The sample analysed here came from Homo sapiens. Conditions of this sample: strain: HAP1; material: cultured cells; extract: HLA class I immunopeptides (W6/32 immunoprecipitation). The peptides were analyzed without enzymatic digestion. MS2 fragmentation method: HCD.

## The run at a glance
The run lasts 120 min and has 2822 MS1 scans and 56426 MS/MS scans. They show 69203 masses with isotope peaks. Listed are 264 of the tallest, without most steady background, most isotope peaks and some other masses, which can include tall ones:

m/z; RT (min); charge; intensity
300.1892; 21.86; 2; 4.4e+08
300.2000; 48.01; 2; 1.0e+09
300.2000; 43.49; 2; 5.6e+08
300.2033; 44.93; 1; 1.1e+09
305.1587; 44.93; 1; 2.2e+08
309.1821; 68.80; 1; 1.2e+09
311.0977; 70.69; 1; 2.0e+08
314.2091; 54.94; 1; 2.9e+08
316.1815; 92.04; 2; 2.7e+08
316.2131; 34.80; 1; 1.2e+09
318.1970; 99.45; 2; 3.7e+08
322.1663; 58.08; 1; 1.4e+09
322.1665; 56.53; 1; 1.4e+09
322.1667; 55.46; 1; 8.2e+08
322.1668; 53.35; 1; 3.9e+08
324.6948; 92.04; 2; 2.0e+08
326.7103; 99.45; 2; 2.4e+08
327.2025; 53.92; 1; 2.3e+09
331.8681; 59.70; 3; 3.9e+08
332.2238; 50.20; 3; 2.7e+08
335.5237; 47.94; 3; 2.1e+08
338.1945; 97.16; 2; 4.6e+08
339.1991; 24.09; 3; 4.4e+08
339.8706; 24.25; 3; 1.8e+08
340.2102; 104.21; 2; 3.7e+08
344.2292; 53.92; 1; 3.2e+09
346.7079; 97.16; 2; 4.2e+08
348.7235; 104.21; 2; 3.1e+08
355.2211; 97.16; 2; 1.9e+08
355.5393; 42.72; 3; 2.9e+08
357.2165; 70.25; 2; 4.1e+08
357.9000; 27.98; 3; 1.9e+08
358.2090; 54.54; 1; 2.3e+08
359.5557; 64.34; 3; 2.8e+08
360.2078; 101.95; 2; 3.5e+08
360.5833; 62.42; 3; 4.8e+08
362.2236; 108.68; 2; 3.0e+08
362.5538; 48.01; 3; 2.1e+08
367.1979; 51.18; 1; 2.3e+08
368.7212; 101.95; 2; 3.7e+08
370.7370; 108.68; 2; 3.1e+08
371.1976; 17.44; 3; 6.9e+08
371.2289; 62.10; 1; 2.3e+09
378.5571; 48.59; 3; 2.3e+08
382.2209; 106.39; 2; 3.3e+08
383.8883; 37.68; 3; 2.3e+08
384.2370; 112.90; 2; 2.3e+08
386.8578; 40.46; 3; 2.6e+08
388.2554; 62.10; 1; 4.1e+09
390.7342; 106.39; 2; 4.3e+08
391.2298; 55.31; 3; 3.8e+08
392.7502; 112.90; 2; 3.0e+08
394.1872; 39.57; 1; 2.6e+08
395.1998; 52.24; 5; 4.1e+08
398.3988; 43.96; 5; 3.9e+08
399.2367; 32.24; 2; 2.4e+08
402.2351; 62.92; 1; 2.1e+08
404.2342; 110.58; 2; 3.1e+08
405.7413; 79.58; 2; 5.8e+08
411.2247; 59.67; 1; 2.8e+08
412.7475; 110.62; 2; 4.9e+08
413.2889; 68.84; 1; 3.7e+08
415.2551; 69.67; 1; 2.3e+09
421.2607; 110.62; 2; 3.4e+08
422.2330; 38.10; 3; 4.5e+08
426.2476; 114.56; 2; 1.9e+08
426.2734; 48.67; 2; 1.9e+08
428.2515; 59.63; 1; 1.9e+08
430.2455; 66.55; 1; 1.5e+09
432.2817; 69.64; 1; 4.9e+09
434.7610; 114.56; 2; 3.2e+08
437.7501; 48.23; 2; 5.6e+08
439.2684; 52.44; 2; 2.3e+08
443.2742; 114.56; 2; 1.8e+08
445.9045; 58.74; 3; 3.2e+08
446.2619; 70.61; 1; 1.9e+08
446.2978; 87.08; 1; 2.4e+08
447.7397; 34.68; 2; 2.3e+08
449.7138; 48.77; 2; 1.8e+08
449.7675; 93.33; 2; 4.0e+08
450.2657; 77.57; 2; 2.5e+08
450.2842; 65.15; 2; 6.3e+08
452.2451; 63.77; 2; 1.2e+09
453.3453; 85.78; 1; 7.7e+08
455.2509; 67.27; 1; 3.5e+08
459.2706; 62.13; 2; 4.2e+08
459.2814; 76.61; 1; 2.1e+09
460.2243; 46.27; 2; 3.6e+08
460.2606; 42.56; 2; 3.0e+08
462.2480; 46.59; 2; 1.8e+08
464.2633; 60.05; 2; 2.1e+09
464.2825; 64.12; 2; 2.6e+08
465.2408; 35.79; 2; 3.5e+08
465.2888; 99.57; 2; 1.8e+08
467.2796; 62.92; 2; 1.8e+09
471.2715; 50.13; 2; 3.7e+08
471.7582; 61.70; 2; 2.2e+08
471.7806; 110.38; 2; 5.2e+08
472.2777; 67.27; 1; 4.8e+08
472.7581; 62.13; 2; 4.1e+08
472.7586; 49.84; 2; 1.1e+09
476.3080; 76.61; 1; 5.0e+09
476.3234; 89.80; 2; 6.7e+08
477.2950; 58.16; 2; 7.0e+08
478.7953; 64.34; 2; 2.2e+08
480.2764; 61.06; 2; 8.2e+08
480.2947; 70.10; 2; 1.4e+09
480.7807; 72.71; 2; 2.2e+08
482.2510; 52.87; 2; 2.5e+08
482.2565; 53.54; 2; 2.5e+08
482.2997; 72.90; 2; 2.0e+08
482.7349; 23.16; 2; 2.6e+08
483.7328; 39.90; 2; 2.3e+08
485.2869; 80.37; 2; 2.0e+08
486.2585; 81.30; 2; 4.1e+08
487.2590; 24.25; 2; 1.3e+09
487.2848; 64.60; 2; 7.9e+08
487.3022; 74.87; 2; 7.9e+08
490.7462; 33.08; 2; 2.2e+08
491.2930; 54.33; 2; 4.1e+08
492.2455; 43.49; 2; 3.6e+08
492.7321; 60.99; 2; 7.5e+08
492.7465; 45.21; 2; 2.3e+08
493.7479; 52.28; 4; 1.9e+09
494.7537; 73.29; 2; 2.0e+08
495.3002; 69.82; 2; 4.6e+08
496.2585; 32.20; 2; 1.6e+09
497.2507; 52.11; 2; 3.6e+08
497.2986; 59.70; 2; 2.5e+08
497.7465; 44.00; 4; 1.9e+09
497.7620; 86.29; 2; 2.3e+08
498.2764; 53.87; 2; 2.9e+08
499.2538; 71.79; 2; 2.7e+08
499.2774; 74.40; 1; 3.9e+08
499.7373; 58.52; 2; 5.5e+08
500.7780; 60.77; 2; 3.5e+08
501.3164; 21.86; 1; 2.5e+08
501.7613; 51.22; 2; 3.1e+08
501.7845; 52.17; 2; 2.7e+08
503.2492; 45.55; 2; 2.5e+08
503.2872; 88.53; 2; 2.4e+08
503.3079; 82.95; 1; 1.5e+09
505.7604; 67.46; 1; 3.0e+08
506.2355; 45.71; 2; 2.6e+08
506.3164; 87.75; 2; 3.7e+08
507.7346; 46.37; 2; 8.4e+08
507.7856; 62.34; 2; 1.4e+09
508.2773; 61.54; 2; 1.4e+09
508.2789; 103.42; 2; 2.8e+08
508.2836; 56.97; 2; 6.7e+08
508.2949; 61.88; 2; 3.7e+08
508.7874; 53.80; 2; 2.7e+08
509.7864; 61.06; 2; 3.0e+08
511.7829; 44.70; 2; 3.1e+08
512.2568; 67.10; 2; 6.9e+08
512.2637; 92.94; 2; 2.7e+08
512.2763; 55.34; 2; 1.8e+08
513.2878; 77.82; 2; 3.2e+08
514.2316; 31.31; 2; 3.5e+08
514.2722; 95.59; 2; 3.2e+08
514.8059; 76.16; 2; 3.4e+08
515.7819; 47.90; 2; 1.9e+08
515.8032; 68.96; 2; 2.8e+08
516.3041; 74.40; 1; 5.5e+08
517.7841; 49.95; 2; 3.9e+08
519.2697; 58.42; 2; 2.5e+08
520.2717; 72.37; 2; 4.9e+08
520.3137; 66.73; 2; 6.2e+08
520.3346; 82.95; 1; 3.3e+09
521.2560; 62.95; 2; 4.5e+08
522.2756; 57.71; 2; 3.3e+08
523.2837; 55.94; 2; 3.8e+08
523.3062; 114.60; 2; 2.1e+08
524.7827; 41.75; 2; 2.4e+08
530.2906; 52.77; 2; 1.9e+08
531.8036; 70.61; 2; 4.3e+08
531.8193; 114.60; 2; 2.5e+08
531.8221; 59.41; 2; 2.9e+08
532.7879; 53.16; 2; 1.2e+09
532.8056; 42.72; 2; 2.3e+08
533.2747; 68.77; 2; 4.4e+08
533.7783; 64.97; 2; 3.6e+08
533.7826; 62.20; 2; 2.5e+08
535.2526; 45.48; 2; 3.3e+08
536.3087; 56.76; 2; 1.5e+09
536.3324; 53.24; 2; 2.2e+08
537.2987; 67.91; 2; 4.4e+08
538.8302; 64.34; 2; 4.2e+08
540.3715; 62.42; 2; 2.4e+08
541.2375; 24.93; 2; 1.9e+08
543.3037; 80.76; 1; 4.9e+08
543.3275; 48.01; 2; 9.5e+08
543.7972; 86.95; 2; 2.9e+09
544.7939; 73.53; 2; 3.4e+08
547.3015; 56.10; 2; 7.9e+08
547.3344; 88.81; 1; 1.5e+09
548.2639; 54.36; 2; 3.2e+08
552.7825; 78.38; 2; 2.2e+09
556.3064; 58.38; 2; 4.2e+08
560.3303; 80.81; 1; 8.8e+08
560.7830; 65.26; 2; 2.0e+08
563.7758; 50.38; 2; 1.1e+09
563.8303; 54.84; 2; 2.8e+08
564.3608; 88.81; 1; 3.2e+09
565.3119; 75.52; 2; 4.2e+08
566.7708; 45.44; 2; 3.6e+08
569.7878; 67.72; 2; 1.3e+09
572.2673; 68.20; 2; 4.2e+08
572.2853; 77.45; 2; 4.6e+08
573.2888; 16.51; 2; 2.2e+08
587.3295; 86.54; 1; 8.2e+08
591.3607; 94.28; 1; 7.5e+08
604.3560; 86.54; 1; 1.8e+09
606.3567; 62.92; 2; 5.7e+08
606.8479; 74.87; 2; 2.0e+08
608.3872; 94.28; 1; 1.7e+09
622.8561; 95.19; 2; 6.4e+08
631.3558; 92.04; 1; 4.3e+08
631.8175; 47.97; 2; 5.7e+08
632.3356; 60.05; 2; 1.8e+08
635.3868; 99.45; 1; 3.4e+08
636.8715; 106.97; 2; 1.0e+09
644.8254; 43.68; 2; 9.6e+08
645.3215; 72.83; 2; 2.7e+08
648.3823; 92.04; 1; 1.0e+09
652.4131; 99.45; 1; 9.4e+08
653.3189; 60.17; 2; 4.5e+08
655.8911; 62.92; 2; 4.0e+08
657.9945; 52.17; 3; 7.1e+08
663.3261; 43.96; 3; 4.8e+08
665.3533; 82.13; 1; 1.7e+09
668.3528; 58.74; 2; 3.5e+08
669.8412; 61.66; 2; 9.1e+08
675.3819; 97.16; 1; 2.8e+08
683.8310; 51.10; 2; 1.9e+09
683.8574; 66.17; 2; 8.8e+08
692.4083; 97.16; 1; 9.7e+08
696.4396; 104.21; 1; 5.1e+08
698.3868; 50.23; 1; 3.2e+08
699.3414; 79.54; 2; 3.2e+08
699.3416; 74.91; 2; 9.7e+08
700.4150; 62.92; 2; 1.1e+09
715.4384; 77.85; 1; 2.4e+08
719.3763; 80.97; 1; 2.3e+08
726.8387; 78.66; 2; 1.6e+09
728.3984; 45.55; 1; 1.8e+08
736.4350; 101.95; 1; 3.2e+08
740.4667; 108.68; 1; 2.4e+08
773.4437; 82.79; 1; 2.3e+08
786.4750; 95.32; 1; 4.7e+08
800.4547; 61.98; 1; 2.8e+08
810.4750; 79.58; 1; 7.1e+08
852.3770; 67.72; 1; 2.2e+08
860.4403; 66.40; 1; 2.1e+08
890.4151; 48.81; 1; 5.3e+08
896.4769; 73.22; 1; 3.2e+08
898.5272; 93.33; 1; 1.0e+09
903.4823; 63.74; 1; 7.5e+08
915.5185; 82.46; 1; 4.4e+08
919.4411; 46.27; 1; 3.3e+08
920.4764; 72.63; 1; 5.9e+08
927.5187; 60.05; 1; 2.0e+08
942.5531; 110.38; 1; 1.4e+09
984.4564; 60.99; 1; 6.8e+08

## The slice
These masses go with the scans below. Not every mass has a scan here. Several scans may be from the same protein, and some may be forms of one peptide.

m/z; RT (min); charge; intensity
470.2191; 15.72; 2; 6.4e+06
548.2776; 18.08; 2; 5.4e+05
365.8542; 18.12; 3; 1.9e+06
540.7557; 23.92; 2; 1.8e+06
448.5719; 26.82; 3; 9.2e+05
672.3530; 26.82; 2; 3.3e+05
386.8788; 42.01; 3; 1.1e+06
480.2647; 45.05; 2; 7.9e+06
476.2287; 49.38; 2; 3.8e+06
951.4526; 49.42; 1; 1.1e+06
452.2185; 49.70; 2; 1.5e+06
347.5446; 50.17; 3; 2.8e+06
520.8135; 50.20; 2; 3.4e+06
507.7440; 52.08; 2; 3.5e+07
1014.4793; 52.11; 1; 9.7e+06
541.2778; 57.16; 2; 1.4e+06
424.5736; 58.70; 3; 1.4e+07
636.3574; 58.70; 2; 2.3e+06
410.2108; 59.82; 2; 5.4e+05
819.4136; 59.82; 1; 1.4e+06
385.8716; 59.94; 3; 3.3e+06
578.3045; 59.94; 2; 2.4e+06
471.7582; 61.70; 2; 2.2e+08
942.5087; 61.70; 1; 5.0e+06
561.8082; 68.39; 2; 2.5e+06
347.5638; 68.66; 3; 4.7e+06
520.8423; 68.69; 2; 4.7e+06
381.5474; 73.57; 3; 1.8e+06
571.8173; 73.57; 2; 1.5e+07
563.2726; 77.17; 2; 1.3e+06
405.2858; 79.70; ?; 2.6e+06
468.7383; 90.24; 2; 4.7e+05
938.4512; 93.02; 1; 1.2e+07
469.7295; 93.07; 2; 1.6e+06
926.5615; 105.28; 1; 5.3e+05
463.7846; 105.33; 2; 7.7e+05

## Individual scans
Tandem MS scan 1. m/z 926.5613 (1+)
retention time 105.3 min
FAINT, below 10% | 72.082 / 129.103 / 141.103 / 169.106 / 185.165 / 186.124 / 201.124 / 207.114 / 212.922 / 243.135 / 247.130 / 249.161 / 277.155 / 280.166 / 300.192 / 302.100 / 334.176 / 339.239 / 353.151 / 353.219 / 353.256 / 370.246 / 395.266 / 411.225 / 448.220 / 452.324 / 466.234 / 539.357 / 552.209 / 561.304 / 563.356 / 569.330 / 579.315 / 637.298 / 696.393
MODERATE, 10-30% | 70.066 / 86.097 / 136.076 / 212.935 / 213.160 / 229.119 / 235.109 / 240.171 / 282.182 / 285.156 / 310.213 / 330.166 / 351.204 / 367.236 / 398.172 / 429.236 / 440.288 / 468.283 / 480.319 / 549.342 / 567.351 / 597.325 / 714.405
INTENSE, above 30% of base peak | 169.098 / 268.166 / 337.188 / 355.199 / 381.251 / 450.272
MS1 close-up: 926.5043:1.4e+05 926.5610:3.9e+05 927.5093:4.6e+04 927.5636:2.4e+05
Top candidate: VLPAVSLEV 0.99
Source protein: Bromodomain adjacent to zinc finger domain protein 2A (BAZ2A, Q9UIF9)
Labelled peaks:
268.17,int. PAV
355.20,int. PAVS
381.25,b4
597.33,int. PAVSLE
714.41,y7
468.28,int. PAVSL
282.18,int. LPA
70.07,imm(P)
480.32,b5
86.10,imm(L/I)
429.24,y4-H2O
549.34,b6-H2O
567.35,b6
213.16,b2
330.17,int. SLE
310.21,b3
229.12,y2-H2O
353.26,a4
72.08,imm(V)
696.39,y7-H2O
452.32,a5
300.19,int. VSL
185.17,a2
539.36,a6
247.13,y2

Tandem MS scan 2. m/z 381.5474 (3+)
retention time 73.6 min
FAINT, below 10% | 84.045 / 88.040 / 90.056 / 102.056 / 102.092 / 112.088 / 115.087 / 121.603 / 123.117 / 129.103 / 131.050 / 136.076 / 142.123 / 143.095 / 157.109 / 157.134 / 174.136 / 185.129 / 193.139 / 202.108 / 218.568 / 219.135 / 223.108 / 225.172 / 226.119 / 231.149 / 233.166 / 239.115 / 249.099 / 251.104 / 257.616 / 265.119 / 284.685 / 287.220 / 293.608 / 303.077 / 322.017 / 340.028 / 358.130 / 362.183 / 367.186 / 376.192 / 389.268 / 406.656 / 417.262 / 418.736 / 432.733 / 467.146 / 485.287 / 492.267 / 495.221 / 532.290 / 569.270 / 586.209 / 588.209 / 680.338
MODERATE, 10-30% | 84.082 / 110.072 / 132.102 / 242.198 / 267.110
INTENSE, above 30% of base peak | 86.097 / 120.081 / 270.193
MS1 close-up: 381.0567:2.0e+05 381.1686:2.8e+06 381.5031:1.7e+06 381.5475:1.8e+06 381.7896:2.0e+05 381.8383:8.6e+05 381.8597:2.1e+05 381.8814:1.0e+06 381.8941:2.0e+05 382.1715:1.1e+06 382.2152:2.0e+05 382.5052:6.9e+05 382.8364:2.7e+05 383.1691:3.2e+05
Top candidate: HEIDGKALFL 0.99
Source protein: Sex comb on midleg-like protein 2 (SCML2, Q9UQR0)
Labelled peaks:
120.08,imm(F)
86.10,imm(L/I)
132.10,y1
110.07,imm(H)
84.08,imm(K-NH3)
267.11,b2
367.19,b7-H2O²⁺
157.13,int. AL-CO
84.05,imm(E-H2O)
102.06,imm(E)
88.04,imm(D)
239.12,a2
432.73,b8²⁺
495.22,b4
376.19,b7²⁺
249.10,b2-H2O
680.34,b6
185.13,int. AL
362.18,b3-H2O

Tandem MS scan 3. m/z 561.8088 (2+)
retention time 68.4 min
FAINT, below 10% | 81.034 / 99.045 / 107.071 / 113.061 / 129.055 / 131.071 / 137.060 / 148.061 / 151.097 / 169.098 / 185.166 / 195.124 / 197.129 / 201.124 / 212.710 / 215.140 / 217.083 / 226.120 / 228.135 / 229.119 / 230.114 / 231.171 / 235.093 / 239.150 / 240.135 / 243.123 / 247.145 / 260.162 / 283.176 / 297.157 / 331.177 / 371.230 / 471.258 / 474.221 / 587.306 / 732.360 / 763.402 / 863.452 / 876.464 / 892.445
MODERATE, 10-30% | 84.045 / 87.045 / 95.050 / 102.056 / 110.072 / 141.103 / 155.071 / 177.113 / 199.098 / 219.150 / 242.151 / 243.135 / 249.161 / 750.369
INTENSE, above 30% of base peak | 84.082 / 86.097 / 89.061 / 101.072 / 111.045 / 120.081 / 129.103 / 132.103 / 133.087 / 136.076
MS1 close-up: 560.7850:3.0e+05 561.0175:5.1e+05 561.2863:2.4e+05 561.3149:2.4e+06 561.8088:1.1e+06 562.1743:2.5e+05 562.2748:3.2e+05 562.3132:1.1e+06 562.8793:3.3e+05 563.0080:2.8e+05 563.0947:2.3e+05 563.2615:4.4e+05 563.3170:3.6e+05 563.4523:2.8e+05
Top candidate: KELTYQEVL 0.95
Source protein: Mitogen-activated protein kinase 11 (MAPK11, Q15759)
Labelled peaks:
86.10,imm(L/I)
84.08,imm(K-NH3)
136.08,imm(Y)
101.07,imm(Q)
132.10,y1
84.05,imm(E-H2O)
102.06,imm(E)
892.45,b7
231.17,y2
240.14,b2-H2O
371.23,b3
763.40,b6

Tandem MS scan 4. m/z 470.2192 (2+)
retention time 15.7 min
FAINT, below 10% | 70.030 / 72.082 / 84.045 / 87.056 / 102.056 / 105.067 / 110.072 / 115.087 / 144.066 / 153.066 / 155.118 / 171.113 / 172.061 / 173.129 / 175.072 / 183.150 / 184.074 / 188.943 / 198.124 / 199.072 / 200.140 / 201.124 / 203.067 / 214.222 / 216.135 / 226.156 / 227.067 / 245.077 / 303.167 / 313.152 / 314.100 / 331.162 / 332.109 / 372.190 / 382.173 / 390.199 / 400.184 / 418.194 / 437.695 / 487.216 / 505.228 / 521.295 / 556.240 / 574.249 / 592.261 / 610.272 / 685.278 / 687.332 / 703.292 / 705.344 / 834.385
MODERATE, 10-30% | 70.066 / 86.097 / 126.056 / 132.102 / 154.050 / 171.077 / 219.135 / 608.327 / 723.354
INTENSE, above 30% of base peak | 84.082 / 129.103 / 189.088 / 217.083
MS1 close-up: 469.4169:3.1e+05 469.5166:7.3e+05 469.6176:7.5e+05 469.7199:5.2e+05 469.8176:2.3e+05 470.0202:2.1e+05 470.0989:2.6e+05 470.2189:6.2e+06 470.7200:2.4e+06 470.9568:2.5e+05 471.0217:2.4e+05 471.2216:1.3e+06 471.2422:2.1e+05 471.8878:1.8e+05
Top candidate: SEDSKSSSL 0.99
Source protein: Sex comb on midleg-like protein 2 (SCML2, Q9UQR0)
Labelled peaks:
189.09,a2
217.08,b2
84.08,imm(K-NH3)
723.35,y7
86.10,imm(L/I)
132.10,y1
608.33,y6
219.14,y2
418.19,int. DSKS
313.15,int. DSK-H2O
216.14,int. SK
521.30,y5
331.16,int. DSK
332.11,b3
102.06,imm(E)
705.34,y7-H2O
199.07,b2-H2O
201.12,y2-H2O
390.20,int. SKSS
703.29,b7-H2O
834.39,y8-H2O
198.12,int. SK-H2O
245.08,int. ED
314.10,b3-H2O
227.07,int. ED-H2O
175.07,int. SS
203.07,int. DS
84.05,imm(E-H2O)
303.17,int. SKS

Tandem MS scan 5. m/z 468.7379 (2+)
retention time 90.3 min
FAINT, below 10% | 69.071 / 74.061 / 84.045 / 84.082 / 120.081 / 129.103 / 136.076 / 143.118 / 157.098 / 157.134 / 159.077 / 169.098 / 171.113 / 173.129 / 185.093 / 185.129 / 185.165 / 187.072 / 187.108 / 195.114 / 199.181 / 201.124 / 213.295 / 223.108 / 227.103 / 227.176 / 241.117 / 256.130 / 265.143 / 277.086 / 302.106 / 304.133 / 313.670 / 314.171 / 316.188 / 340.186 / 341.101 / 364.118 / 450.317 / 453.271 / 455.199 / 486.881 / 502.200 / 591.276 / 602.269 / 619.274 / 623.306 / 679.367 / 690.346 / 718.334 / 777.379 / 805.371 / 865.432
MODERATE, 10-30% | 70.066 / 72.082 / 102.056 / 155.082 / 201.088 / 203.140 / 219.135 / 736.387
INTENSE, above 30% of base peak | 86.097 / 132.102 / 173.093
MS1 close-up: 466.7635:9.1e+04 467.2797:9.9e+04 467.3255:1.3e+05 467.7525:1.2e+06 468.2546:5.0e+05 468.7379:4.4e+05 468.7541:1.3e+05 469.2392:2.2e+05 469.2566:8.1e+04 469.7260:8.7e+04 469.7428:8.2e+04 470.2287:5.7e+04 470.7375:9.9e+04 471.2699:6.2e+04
Top candidate: AEGFTVEAL 0.95
Source protein: Glucose-fructose oxidoreductase domain-containing protein 2 (GFOD2, Q3B7J2)
Labelled peaks:
86.10,imm(L/I)
132.10,y1
173.09,a2
736.39,y7
72.08,imm(V)
203.14,y2
201.09,b2
102.06,imm(E)
314.17,y3-H2O
201.12,int. TV
173.13,int. TV-CO
120.08,imm(F)
805.37,b8
185.13,y2-H2O
777.38,a8
84.05,imm(E-H2O)
679.37,y6
865.43,y8
74.06,imm(T)
159.08,int. EG-CO
187.07,int. EG

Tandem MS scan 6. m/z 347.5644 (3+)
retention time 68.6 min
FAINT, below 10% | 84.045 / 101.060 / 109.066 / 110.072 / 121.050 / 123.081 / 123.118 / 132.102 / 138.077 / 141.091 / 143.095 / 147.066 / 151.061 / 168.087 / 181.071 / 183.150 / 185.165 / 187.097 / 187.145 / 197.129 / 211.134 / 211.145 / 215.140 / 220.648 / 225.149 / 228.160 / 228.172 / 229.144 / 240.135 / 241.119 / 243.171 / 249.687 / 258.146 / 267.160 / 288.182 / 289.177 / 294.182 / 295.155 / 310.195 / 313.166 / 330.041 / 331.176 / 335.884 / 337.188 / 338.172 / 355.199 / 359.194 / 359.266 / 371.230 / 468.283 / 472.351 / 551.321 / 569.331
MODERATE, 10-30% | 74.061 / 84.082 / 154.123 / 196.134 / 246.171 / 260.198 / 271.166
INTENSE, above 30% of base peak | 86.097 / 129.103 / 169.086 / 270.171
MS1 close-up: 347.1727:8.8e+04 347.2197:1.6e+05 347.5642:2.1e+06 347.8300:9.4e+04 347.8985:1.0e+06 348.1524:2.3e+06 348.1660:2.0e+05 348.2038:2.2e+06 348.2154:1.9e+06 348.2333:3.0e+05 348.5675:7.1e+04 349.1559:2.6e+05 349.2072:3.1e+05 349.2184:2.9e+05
Top candidate: KEPLTIVKL 0.99
Source protein: tRNA-splicing endonuclease subunit Sen2 (TSEN2, Q8NCE0)
Labelled peaks:
86.10,imm(L/I)
84.08,imm(K-NH3)
74.06,imm(T)
260.20,y2
359.27,y3
355.20,b3
468.28,b4
240.14,b2-H2O
258.15,b2
472.35,y4
132.10,y1
241.12,b2-NH3
243.17,y2-NH3
338.17,b3-NH3
84.05,imm(E-H2O)
569.33,b5
337.19,b3-H2O
551.32,b5-H2O

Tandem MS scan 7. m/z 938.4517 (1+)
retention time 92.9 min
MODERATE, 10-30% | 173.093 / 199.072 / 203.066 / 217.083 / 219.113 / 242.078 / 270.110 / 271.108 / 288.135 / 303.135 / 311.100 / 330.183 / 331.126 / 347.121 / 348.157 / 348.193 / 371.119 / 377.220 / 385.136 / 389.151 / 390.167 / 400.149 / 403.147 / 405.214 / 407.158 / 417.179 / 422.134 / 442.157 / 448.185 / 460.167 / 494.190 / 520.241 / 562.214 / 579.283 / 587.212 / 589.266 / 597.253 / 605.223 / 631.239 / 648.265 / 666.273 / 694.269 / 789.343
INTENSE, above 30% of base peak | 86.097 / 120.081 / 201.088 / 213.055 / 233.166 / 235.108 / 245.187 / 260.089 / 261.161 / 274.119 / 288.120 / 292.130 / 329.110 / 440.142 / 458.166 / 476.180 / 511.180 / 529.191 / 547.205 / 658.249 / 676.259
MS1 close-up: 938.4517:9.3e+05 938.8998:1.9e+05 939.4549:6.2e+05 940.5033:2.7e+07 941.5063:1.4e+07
Top candidate: AESDGSFLL 0.99
Source protein: Mitochondrial inner membrane m-AAA protease component AFG3L2 (AFG3L2, Q9Y4W6)
Labelled peaks:
201.09,b2
120.08,imm(F)
274.12,int. GSF-H2O
292.13,int. GSF
676.26,b7-H2O
260.09,int. SDG
529.19,b6-H2O
86.10,imm(L/I)
245.19,y2
547.21,b6
288.12,b3
403.15,b4
173.09,a2
347.12,int. SDGS
694.27,b7
242.08,int. SDG-H2O
405.21,int. GSFL
385.14,b4-H2O
407.16,int. DGSF
666.27,a7
460.17,b5
442.16,b5-H2O
348.19,int. SFL
789.34,b8-H2O
330.18,int. SFL-H2O

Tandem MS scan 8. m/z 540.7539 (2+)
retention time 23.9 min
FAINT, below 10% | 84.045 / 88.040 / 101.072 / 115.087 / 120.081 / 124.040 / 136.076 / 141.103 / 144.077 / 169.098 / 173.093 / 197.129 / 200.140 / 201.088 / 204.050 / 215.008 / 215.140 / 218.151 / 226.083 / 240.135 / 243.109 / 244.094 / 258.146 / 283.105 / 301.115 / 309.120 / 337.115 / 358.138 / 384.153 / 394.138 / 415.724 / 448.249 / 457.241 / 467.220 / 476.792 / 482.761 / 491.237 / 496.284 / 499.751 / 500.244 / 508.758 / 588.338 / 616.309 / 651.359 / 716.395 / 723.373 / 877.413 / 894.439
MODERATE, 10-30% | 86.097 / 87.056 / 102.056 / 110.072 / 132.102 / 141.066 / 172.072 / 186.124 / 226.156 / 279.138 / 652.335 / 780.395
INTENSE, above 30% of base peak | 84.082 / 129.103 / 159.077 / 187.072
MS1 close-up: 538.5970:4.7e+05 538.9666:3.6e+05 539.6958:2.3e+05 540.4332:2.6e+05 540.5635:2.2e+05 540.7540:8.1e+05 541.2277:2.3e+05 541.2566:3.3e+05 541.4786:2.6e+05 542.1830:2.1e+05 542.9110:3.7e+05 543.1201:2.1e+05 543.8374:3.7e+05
Top candidate: GENGAGKSTM[Oxidation]L 0.99
Source protein: ATP-binding cassette sub-family F member 3 (ABCF3, Q9NUQ8)
Labelled peaks:
84.08,imm(K-NH3)
187.07,b2
159.08,a2
86.10,imm(L/I)
652.34,y6
87.06,imm(N)
780.40,y8
132.10,y1
102.06,imm(E)
279.14,y2
84.05,imm(E-H2O)
894.44,y9
723.37,y7
508.76,p-CH4SO²⁺
243.11,int. NGA
215.14,y2-CH4SO
301.12,b3
283.11,b3-H2O
588.34,y6-CH4SO
358.14,b4
716.40,y8-CH4SO
877.41,y9-NH3
467.22,y4

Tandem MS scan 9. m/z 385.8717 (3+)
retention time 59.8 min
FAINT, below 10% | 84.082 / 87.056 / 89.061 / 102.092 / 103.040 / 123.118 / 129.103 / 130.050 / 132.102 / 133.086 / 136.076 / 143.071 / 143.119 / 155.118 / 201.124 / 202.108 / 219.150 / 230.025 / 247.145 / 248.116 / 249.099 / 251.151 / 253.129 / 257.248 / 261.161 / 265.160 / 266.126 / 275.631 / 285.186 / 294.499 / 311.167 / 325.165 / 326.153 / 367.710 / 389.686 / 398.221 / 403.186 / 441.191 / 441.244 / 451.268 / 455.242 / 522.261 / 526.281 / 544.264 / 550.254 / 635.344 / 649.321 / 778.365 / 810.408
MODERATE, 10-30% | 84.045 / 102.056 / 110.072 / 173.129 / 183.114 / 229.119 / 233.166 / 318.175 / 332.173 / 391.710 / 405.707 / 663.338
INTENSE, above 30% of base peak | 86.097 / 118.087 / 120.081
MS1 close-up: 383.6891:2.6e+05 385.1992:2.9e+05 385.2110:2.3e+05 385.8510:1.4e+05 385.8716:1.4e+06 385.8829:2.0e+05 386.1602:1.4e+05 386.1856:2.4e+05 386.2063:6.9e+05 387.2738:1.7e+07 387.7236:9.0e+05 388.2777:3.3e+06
Top candidate: FIHQHFVEV 0.99
Source protein: Kelch-like protein 18 (KLHL18, O94889)
Labelled peaks:
120.08,imm(F)
86.10,imm(L/I)
118.09,y1
405.71,b6²⁺
663.34,b5
102.06,imm(E)
233.17,a2
84.05,imm(E-H2O)
332.17,b5²⁺
229.12,y2-H2O
110.07,imm(H)
635.34,a5
455.24,b7²⁺
266.13,int. HQ
810.41,b6
219.15,int. FV-CO
550.25,int. HQHF
526.28,b4
403.19,int. HQH
398.22,b3
261.16,b2
247.15,int. FV
251.15,int. IH

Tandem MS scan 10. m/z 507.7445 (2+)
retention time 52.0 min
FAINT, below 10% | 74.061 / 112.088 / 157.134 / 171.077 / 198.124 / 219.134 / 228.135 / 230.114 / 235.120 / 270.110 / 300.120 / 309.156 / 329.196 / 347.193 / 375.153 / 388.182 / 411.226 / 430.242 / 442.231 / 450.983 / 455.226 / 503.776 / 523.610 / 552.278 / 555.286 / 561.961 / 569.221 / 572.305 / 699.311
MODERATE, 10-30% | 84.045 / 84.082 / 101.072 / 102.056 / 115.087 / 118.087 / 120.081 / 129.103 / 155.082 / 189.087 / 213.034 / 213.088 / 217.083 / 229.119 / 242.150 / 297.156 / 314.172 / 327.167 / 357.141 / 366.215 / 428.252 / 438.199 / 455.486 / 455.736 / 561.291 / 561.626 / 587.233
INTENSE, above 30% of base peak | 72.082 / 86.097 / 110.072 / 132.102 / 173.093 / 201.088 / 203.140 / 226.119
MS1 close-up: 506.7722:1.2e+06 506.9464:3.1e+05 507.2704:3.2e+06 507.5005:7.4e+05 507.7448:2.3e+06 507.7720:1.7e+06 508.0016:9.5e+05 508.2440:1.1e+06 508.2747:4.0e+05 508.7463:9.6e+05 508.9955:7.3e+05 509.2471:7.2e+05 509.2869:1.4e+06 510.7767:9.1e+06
Top candidate: AESSPDPQAL 0.99
Source protein: Bromodomain adjacent to zinc finger domain protein 2A (BAZ2A, Q9UIF9)
Labelled peaks:
86.10,imm(L/I)
201.09,b2
173.09,a2
132.10,y1
203.14,y2
101.07,imm(Q)
84.05,imm(E-H2O)
102.06,imm(E)
428.25,y4
297.16,int. PQA
357.14,b4-H2O
314.17,y3-NH3
587.23,b6
438.20,int. PDPQ
411.23,y4-NH3
300.12,int. SPD
375.15,b4
569.22,b6-H2O
270.11,b3-H2O

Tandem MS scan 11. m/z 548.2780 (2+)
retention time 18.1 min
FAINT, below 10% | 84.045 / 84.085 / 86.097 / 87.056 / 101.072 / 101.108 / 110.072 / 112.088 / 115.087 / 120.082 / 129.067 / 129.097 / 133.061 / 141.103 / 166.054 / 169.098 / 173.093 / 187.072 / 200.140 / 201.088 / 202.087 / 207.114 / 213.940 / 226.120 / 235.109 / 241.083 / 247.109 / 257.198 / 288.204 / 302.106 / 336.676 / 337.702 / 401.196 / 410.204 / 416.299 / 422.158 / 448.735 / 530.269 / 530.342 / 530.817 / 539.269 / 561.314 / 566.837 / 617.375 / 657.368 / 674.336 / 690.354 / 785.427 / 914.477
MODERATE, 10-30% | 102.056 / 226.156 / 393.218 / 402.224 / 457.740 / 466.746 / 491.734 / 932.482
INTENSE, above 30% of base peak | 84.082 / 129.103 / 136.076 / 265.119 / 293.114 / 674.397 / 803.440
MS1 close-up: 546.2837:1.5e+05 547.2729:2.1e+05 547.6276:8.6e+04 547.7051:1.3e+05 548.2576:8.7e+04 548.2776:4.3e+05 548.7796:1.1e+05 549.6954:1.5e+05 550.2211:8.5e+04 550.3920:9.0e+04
Top candidate: YEEGSNKRL 0.99
Source protein: Proteasome subunit alpha type-3 (PSMA3, P25788)
Labelled peaks:
136.08,imm(Y)
265.12,a2
84.08,imm(K-NH3)
803.44,y7
293.11,b2
674.40,y6
402.22,y7²⁺
457.74,y8-H2O²⁺
393.22,y7-H2O²⁺
466.75,y8²⁺
932.48,y8
102.06,imm(E)
86.10,imm(L/I)
617.38,y5
84.05,imm(E-H2O)
785.43,y7-H2O
337.70,y6²⁺
288.20,y2
87.06,imm(N)
101.11,imm(K)
539.27,p-H2O²⁺
530.34,y4
422.16,b3
416.30,y3
657.37,y6-NH3
112.09,imm(R-NH3)
187.07,int. EG
914.48,y8-H2O

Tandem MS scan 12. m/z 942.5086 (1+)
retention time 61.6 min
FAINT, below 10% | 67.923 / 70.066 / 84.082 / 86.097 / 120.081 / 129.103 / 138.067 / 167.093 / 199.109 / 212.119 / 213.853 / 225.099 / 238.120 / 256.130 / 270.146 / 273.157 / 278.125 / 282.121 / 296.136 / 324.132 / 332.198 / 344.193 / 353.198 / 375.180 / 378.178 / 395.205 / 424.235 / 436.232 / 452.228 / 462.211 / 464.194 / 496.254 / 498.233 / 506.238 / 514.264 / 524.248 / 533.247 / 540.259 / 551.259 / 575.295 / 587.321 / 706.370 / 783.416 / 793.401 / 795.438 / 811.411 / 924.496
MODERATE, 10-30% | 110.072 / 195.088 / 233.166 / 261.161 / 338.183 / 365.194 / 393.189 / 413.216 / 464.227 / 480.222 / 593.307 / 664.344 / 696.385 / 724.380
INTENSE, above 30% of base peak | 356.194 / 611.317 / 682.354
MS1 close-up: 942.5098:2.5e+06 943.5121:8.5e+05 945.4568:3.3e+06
Top candidate: FIAPTGHSL 0.99
Source protein: Septin-11 (SEPTIN11, Q9NVA2) (or a close relative)
Labelled peaks:
611.32,y6
682.35,y7
356.19,y3
393.19,int. PTGH
593.31,y6-H2O
413.22,y4
724.38,b7
480.22,int. PTGHS
110.07,imm(H)
195.09,int. GH
696.39,a7
338.18,y3-H2O
261.16,b2
664.34,y7-H2O
233.17,a2
924.50,p-H2O
811.41,b8
225.10,int. HS
395.21,y4-H2O
514.26,y5
70.07,imm(P)
332.20,b3
120.08,imm(F)
167.09,int. GH-CO
86.10,imm(L/I)
282.12,int. GHS
256.13,int. PTG
496.25,y5-H2O
793.40,b8-H2O
587.32,b6
783.42,a8
706.37,b7-H2O
238.12,int. PTG-H2O
278.13,int. TGH-H2O
199.11,int. PT
296.14,int. TGH
270.15,int. APT
795.44,y8

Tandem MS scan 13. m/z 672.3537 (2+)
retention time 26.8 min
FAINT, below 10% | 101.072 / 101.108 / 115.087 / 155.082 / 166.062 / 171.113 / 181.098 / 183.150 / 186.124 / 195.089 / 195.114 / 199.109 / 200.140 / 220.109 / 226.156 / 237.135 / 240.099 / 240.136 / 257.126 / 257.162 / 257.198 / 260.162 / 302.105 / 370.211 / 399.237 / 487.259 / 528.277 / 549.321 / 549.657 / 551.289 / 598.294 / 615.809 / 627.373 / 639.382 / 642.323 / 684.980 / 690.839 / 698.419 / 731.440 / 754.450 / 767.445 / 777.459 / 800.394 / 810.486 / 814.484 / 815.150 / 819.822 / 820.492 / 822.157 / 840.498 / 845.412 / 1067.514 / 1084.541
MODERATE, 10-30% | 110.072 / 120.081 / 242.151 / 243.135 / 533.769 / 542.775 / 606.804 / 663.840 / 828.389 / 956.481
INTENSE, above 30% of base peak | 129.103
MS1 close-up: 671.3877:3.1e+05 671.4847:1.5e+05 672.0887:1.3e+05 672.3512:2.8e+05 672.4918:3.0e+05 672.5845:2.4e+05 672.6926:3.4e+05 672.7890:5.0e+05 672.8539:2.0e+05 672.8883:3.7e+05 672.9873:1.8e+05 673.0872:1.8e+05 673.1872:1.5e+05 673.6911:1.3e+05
Top candidate: RELENGEKQQL 0.99
Source protein: Centrosomal protein of 128 kDa (CEP128, Q6ZU80)
Labelled peaks:
828.39,b7
956.48,b8
542.78,b9²⁺
533.77,b9-H2O²⁺
663.84,p-NH3²⁺
606.80,b10²⁺
242.15,y2-H2O
243.14,y2-NH3
101.07,imm(Q)
1084.54,b9
260.16,y2
370.21,y3-H2O
528.28,b4
598.29,b10-NH3²⁺
642.32,b5
101.11,imm(K)
800.39,a7
399.24,b3
1067.51,b9-NH3

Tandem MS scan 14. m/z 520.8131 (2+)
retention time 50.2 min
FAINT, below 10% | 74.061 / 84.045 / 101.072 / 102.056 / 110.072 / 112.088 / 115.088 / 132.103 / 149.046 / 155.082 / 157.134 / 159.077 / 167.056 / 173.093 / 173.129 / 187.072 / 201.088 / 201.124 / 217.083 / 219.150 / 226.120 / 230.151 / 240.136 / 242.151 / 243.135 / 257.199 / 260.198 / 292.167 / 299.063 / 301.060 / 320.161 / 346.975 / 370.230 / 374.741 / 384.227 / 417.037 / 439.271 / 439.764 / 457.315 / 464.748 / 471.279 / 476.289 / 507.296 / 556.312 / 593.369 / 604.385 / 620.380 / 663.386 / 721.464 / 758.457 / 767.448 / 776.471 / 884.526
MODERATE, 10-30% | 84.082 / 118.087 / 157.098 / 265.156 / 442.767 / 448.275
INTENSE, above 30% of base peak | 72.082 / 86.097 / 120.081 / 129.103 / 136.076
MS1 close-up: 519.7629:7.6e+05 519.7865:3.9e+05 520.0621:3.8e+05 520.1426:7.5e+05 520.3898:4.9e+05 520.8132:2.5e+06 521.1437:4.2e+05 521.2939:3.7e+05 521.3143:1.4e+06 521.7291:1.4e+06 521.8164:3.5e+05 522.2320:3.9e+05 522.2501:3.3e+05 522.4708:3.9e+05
Top candidate: GVYKKSIFV 0.99
Source protein: NADH dehydrogenase [ubiquinone] 1 beta subcomplex subunit 6 (NDUFB6, O95139)
Labelled peaks:
129.10,a2
86.10,imm(L/I)
120.08,imm(F)
136.08,imm(Y)
72.08,imm(V)
84.08,imm(K-NH3)
265.16,y2
157.10,b2
118.09,y1
442.77,y7²⁺
292.17,a3
884.53,y7
593.37,y5
173.13,int. SI-CO
201.12,int. SI
721.46,y6
507.30,int. YKKS
776.47,b7
663.39,b6
758.46,b7-H2O
257.20,int. KK
457.32,int. KKSI
320.16,b3
476.29,int. KSIF

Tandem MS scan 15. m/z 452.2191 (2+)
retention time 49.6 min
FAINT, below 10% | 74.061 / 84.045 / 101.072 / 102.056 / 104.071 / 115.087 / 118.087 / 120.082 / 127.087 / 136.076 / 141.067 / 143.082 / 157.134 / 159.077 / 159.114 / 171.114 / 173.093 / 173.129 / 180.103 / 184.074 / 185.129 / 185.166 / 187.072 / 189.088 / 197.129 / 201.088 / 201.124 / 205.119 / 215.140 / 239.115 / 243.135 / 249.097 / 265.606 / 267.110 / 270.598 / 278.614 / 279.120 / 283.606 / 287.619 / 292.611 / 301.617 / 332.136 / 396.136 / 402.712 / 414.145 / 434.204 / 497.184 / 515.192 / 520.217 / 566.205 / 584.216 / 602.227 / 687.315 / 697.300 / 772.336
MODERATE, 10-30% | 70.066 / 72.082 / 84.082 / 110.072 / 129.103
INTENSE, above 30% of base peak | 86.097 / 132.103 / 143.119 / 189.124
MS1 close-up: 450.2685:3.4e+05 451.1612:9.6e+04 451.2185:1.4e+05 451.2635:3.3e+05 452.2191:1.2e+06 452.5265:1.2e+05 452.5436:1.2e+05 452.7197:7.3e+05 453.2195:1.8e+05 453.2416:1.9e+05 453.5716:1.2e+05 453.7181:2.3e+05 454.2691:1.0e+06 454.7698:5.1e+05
Top candidate: HEM[Oxidation]TSIGL 0.99
Source protein: Anaphase-promoting complex subunit 1 (ANAPC1, Q9H1A4)
Labelled peaks:
86.10,imm(L/I)
132.10,y1
189.12,y2
110.07,imm(H)
584.22,b5-H2O
267.11,b2
171.11,y2-H2O
602.23,b5
102.06,imm(E)
292.61,b5-H2O²⁺
84.05,imm(E-H2O)
74.06,imm(T)
697.30,b6-H2O
173.13,int. SI-CO
497.18,b4-H2O
515.19,b4
772.34,b7
201.12,int. SI
301.62,b5²⁺
249.10,b2-H2O
414.15,b3
189.09,int. TS
239.12,a2
396.14,b3-H2O

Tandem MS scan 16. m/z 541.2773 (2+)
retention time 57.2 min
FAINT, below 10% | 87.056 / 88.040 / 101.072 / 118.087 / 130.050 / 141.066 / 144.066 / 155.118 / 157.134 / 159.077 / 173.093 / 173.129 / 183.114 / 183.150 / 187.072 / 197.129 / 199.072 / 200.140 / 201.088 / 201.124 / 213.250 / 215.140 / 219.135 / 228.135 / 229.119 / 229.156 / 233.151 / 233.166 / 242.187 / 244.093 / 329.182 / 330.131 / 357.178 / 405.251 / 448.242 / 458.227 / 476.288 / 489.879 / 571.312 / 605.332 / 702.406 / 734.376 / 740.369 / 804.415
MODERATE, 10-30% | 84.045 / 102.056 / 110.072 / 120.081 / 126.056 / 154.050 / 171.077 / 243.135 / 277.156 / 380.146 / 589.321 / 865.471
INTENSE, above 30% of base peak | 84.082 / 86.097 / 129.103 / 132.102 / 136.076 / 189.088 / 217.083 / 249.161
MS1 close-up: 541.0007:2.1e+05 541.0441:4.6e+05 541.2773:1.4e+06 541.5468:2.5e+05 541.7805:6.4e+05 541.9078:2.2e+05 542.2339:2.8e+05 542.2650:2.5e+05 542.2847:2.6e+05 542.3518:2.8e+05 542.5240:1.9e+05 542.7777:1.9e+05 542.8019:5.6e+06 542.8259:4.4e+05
Top candidate: SEYIKAEEL 0.99
Source protein: EF-hand domain-containing family member C2 (EFHC2, Q5JST6)
Labelled peaks:
86.10,imm(L/I)
136.08,imm(Y)
189.09,a2
217.08,b2
84.08,imm(K-NH3)
132.10,y1
249.16,int. YI-CO
84.05,imm(E-H2O)
102.06,imm(E)
589.32,y5
243.14,y2-H2O
380.15,b3
865.47,y7
277.16,int. YI
458.23,int. KAEE
702.41,y6
476.29,int. YIKA
201.09,int. AE
242.19,int. IK
571.31,y5-H2O
200.14,int. KA
173.09,int. AE-CO
329.18,int. KAE
330.13,int. AEE
199.07,b2-H2O
405.25,int. YIK

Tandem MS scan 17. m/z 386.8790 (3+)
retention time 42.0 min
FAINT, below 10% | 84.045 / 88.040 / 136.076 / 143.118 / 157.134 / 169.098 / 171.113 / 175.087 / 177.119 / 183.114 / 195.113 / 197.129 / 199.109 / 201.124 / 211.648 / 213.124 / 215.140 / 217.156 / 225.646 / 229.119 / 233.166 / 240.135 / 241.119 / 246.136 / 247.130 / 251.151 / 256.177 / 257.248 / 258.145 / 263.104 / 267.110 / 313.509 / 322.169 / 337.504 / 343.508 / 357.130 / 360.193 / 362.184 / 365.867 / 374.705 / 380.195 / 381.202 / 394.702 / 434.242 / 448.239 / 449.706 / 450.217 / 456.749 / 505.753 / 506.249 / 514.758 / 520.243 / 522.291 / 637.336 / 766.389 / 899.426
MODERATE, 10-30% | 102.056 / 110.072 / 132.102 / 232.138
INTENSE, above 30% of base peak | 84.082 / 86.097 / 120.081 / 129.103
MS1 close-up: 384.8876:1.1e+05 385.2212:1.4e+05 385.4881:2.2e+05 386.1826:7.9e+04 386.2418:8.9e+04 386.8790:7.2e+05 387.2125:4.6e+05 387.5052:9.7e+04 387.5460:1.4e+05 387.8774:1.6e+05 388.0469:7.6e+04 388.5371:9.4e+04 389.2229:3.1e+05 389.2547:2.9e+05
Top candidate: KELHEKFDL 0.99
Source protein: Septin-11 (SEPTIN11, Q9NVA2)
Labelled peaks:
86.10,imm(L/I)
84.08,imm(K-NH3)
120.08,imm(F)
132.10,y1
110.07,imm(H)
102.06,imm(E)
240.14,b2-H2O
394.70,y6²⁺
241.12,b2-NH3
84.05,imm(E-H2O)
381.20,p-NH3³⁺
505.75,b8-NH3²⁺
229.12,y2-H2O
374.71,b6-NH3²⁺
380.20,int. ELH
448.24,b7-NH3²⁺
88.04,imm(D)
246.14,b4-NH3²⁺
267.11,int. HE
247.13,y2
637.34,b5
520.24,int. EKFD
251.15,int. LH
263.10,int. FD
456.75,b7²⁺
258.15,b2
362.18,int. ELH-H2O
522.29,y4

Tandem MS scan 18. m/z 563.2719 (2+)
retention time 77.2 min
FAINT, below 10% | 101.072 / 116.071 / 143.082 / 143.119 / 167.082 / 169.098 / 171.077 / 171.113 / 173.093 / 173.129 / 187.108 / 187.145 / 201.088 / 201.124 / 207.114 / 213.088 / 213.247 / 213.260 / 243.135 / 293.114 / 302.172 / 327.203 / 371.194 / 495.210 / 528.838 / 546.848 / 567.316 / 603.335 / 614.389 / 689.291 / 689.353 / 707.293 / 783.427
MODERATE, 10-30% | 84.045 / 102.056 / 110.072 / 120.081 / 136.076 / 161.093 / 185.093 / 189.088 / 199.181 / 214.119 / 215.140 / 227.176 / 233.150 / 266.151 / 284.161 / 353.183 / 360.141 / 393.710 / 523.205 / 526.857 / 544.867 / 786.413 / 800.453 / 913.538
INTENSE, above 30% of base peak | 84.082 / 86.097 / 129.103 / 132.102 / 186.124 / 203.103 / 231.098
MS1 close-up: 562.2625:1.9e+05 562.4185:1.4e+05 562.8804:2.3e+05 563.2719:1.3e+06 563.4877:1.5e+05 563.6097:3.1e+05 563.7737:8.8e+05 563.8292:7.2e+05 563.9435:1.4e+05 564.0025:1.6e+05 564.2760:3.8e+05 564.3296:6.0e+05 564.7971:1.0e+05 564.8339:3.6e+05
Top candidate: TEEYPSVSTL 0.99
Source protein: Zinc finger and BTB domain-containing protein 11 (ZBTB11, O95625)
Labelled peaks:
86.10,imm(L/I)
231.10,b2
132.10,y1
203.10,a2
233.15,y2
360.14,b3
136.08,imm(Y)
284.16,int. PSV
266.15,int. PSV-H2O
84.05,imm(E-H2O)
523.21,b4
102.06,imm(E)
215.14,y2-H2O
302.17,y3-H2O
371.19,int. PSVS
213.09,b2-H2O
603.34,y6
707.29,b6
495.21,a4

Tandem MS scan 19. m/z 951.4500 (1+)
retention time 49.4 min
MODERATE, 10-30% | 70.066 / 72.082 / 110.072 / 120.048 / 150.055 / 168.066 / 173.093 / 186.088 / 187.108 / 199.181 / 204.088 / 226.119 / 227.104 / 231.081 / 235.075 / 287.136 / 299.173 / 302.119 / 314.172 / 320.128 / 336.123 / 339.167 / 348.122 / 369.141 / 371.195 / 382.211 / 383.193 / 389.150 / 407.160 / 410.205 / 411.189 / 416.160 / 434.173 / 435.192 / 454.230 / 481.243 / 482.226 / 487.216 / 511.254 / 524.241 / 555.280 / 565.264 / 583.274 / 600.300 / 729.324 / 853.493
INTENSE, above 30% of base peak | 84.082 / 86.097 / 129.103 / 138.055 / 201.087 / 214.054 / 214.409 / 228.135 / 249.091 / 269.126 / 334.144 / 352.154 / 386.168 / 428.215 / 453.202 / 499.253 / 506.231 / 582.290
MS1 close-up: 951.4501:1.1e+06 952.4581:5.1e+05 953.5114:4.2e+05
Top candidate: AEINATM[Oxidation]SV 0.99
Source protein: Septin-11 (SEPTIN11, Q9NVA2)
Labelled peaks:
86.10,imm(L/I)
352.15,y3
499.25,b5
453.20,y4
201.09,b2
334.14,y3-H2O
428.22,b4
506.23,y5-H2O
269.13,int. NAT-H2O
582.29,b6-H2O
314.17,b3
299.17,int. INA
435.19,y4-H2O
336.12,int. TM[Oxidation]S
320.13,int. ATM[Oxidation]
287.14,int. NAT
583.27,b6-NH3
524.24,y5
600.30,b6
407.16,int. ATM[Oxidation]S
173.09,a2
729.32,b7-H2O
482.23,b5-NH3
410.21,b4-H2O
434.17,int. NATM[Oxidation]
411.19,b4-NH3
187.11,y2-H2O
481.24,b5-H2O
72.08,imm(V)
302.12,int. ATM[Oxidation]-H2O

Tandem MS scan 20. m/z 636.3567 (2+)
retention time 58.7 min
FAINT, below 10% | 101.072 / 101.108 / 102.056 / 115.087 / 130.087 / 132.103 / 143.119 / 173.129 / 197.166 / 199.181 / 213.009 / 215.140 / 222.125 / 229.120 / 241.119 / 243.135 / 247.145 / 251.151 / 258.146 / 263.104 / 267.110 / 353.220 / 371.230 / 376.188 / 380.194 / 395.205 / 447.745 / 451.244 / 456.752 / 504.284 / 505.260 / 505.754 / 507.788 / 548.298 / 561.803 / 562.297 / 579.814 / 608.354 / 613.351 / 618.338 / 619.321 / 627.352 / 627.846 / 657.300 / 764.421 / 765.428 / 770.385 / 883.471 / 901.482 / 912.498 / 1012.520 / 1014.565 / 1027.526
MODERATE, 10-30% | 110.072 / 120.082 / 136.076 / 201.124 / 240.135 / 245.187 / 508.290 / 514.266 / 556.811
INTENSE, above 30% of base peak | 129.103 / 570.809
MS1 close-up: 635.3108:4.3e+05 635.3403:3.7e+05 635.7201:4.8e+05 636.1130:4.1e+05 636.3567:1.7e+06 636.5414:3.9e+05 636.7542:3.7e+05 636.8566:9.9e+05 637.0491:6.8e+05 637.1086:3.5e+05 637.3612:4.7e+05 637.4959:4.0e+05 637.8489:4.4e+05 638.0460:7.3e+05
Compared with scan 17, the neutral mass is about 113.08 Da heavier. The peaks in common include that scan's b2, b7²⁺ and y1. Shifted by that mass, divided by the ion's charge: that scan's y6²⁺ to 451.24 (y7²⁺ here).
Top candidate: KELHEKFDLL 0.99
Source protein: Septin-11 (SEPTIN11, Q9NVA2)
Labelled peaks:
570.81,b9²⁺
514.27,b8²⁺
120.08,imm(F)
110.07,imm(H)
240.14,b2-H2O
508.29,b4
245.19,y2
201.12,int. DL-CO
1027.53,b8
132.10,y1
371.23,b3
901.48,y7
562.30,b9-NH3²⁺
229.12,int. DL
765.43,b6
258.15,b2
101.11,a1
883.47,y7-H2O
353.22,b3-H2O
764.42,y6
627.85,p-NH3²⁺
380.19,int. ELH
505.75,b8-NH3²⁺
267.11,int. HE
1014.57,y8
451.24,y7²⁺
627.35,p-H2O²⁺
251.15,int. LH
215.14,int. EL-CO
504.28,int. KFDL
263.10,int. FD
561.80,b9-H2O²⁺
102.06,imm(E)
912.50,b7
456.75,b7²⁺
505.26,b8-H2O²⁺
241.12,b2-NH3
507.79,y8²⁺
619.32,b5-H2O
395.21,int. HEK
447.75,b7-H2O²⁺
243.14,int. EL
376.19,int. FDL

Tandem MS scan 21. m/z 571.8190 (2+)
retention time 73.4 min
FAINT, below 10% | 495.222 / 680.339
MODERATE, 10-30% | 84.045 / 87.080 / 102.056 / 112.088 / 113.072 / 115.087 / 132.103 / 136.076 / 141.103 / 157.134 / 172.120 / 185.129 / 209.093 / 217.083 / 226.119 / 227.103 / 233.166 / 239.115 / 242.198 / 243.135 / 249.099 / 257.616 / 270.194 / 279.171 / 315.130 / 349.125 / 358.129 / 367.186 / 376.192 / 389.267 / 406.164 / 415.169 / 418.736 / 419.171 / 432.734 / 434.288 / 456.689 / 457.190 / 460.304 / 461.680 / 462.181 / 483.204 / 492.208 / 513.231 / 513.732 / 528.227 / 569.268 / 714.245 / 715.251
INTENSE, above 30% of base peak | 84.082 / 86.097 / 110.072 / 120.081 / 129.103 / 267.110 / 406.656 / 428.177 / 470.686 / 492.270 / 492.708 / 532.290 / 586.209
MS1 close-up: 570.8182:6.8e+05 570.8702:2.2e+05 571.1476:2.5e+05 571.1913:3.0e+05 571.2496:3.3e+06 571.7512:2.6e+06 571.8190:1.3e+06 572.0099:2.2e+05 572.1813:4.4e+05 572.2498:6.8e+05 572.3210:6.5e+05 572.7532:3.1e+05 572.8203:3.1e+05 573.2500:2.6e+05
The same neutral mass as scan 2, in a different charge state and at about the same time. Shared peaks include scan 2's b2, b4, b6, b7²⁺, b8²⁺ and y1.
Top candidate: HEIDGKALFL 0.99
Source protein: Sex comb on midleg-like protein 2 (SCML2, Q9UQR0)
Labelled peaks:
86.10,imm(L/I)
110.07,imm(H)
267.11,b2
120.08,imm(F)
84.08,imm(K-NH3)
279.17,y2
102.06,imm(E)
132.10,y1
239.12,a2
367.19,b7-H2O²⁺
84.05,imm(E-H2O)
432.73,b8²⁺
249.10,b2-H2O
376.19,b7²⁺
680.34,b6
495.22,b4

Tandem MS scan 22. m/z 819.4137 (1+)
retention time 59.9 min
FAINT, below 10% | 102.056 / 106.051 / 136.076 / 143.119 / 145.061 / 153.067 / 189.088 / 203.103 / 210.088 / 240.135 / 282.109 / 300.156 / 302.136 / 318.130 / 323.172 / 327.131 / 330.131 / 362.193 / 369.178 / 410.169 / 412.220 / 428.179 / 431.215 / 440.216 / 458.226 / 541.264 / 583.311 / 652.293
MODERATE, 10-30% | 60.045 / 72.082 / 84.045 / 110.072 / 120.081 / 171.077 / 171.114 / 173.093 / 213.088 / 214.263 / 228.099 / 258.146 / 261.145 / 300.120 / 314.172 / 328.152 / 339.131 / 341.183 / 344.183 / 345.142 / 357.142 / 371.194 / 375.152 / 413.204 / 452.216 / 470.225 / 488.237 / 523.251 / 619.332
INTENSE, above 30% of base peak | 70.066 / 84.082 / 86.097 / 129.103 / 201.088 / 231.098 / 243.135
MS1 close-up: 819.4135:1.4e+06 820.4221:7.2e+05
Top candidate: AEIGSTEI 0.99
Source protein: RNA 3'-terminal phosphate cyclase (RTCA, O00442)
Labelled peaks:
86.10,imm(L/I)
201.09,b2
243.14,y2-H2O
371.19,b4
314.17,b3
344.18,y3-H2O
375.15,int. GSTE
300.12,int. STE-H2O
173.09,a2
488.24,y5-H2O
261.15,y2
60.05,imm(S)
619.33,y6
258.15,int. IGS
84.05,imm(E-H2O)
362.19,y3
240.14,int. IGS-H2O
300.16,int. EIG
541.26,b6-H2O
440.22,b5-H2O
458.23,b5
102.06,imm(E)
318.13,int. STE
431.22,y4-H2O

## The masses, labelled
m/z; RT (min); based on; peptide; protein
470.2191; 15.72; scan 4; SEDSKSSSL; SCML2
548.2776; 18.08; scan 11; YEEGSNKRL; PSMA3
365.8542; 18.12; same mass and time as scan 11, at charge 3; YEEGSNKRL; PSMA3
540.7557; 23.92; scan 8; GENGAGKSTM[Oxidation]L; ABCF3
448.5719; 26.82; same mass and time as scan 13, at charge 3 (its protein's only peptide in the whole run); RELENGEKQQL; CEP128 (rests on one peptide)
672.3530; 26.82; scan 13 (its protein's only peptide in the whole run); RELENGEKQQL; CEP128 (rests on one peptide)
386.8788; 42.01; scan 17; KELHEKFDL; SEPTIN11
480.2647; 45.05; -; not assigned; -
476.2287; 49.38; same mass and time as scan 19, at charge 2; AEINATM[Oxidation]SV; SEPTIN11
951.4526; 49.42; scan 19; AEINATM[Oxidation]SV; SEPTIN11
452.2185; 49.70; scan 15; HEM[Oxidation]TSIGL; ANAPC1
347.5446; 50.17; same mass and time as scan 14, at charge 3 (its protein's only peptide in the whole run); GVYKKSIFV; NDUFB6 (rests on one peptide)
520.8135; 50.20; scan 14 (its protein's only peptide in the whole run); GVYKKSIFV; NDUFB6 (rests on one peptide)
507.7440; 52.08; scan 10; AESSPDPQAL; BAZ2A
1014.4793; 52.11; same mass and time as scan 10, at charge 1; AESSPDPQAL; BAZ2A
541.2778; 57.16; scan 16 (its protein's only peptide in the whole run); SEYIKAEEL; EFHC2 (rests on one peptide)
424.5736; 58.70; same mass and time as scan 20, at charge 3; KELHEKFDLL; SEPTIN11
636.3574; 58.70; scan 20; KELHEKFDLL; SEPTIN11
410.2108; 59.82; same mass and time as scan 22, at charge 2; AEIGSTEI; RTCA
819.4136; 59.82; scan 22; AEIGSTEI; RTCA
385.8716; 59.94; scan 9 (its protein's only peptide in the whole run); FIHQHFVEV; KLHL18 (rests on one peptide)
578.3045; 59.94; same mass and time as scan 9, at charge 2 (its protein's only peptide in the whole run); FIHQHFVEV; KLHL18 (rests on one peptide)
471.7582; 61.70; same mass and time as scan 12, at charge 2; FIAPTGHSL; SEPTIN11 (or a close relative)
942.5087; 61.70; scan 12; FIAPTGHSL; SEPTIN11 (or a close relative)
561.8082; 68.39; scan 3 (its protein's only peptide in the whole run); KELTYQEVL; MAPK11 (rests on one peptide)
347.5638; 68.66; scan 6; KEPLTIVKL; TSEN2
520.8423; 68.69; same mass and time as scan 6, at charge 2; KEPLTIVKL; TSEN2
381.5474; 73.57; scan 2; HEIDGKALFL; SCML2
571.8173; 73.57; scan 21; HEIDGKALFL; SCML2
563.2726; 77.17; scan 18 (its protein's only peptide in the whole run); TEEYPSVSTL; ZBTB11 (rests on one peptide)
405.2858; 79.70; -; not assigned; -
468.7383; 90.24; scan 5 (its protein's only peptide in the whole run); AEGFTVEAL; GFOD2 (rests on one peptide)
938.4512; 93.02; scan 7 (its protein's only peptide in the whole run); AESDGSFLL; AFG3L2 (rests on one peptide)
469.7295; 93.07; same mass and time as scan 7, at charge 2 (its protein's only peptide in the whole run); AESDGSFLL; AFG3L2 (rests on one peptide)
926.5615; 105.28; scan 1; VLPAVSLEV; BAZ2A
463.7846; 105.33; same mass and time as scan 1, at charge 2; VLPAVSLEV; BAZ2A

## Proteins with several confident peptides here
- Scans 1 and 10: 2 peptides of Bromodomain adjacent to zinc finger domain protein 2A (BAZ2A, Q9UIF9). These scans cover residues 476-484 and 1313-1322 of its 1905 residues.
- Scans 2, 4 and 21: 2 peptides of Sex comb on midleg-like protein 2 (SCML2, Q9UQR0). These scans cover residues 541-549 and 658-667 of its 700 residues.
- Scans 12, 17, 19 and 20: 4 peptides of Septin-11 (SEPTIN11, Q9NVA2). These scans cover residues 153-161, 222-230 and 361-370 of its 429 residues. 1 of the peptides could also come from a close relative.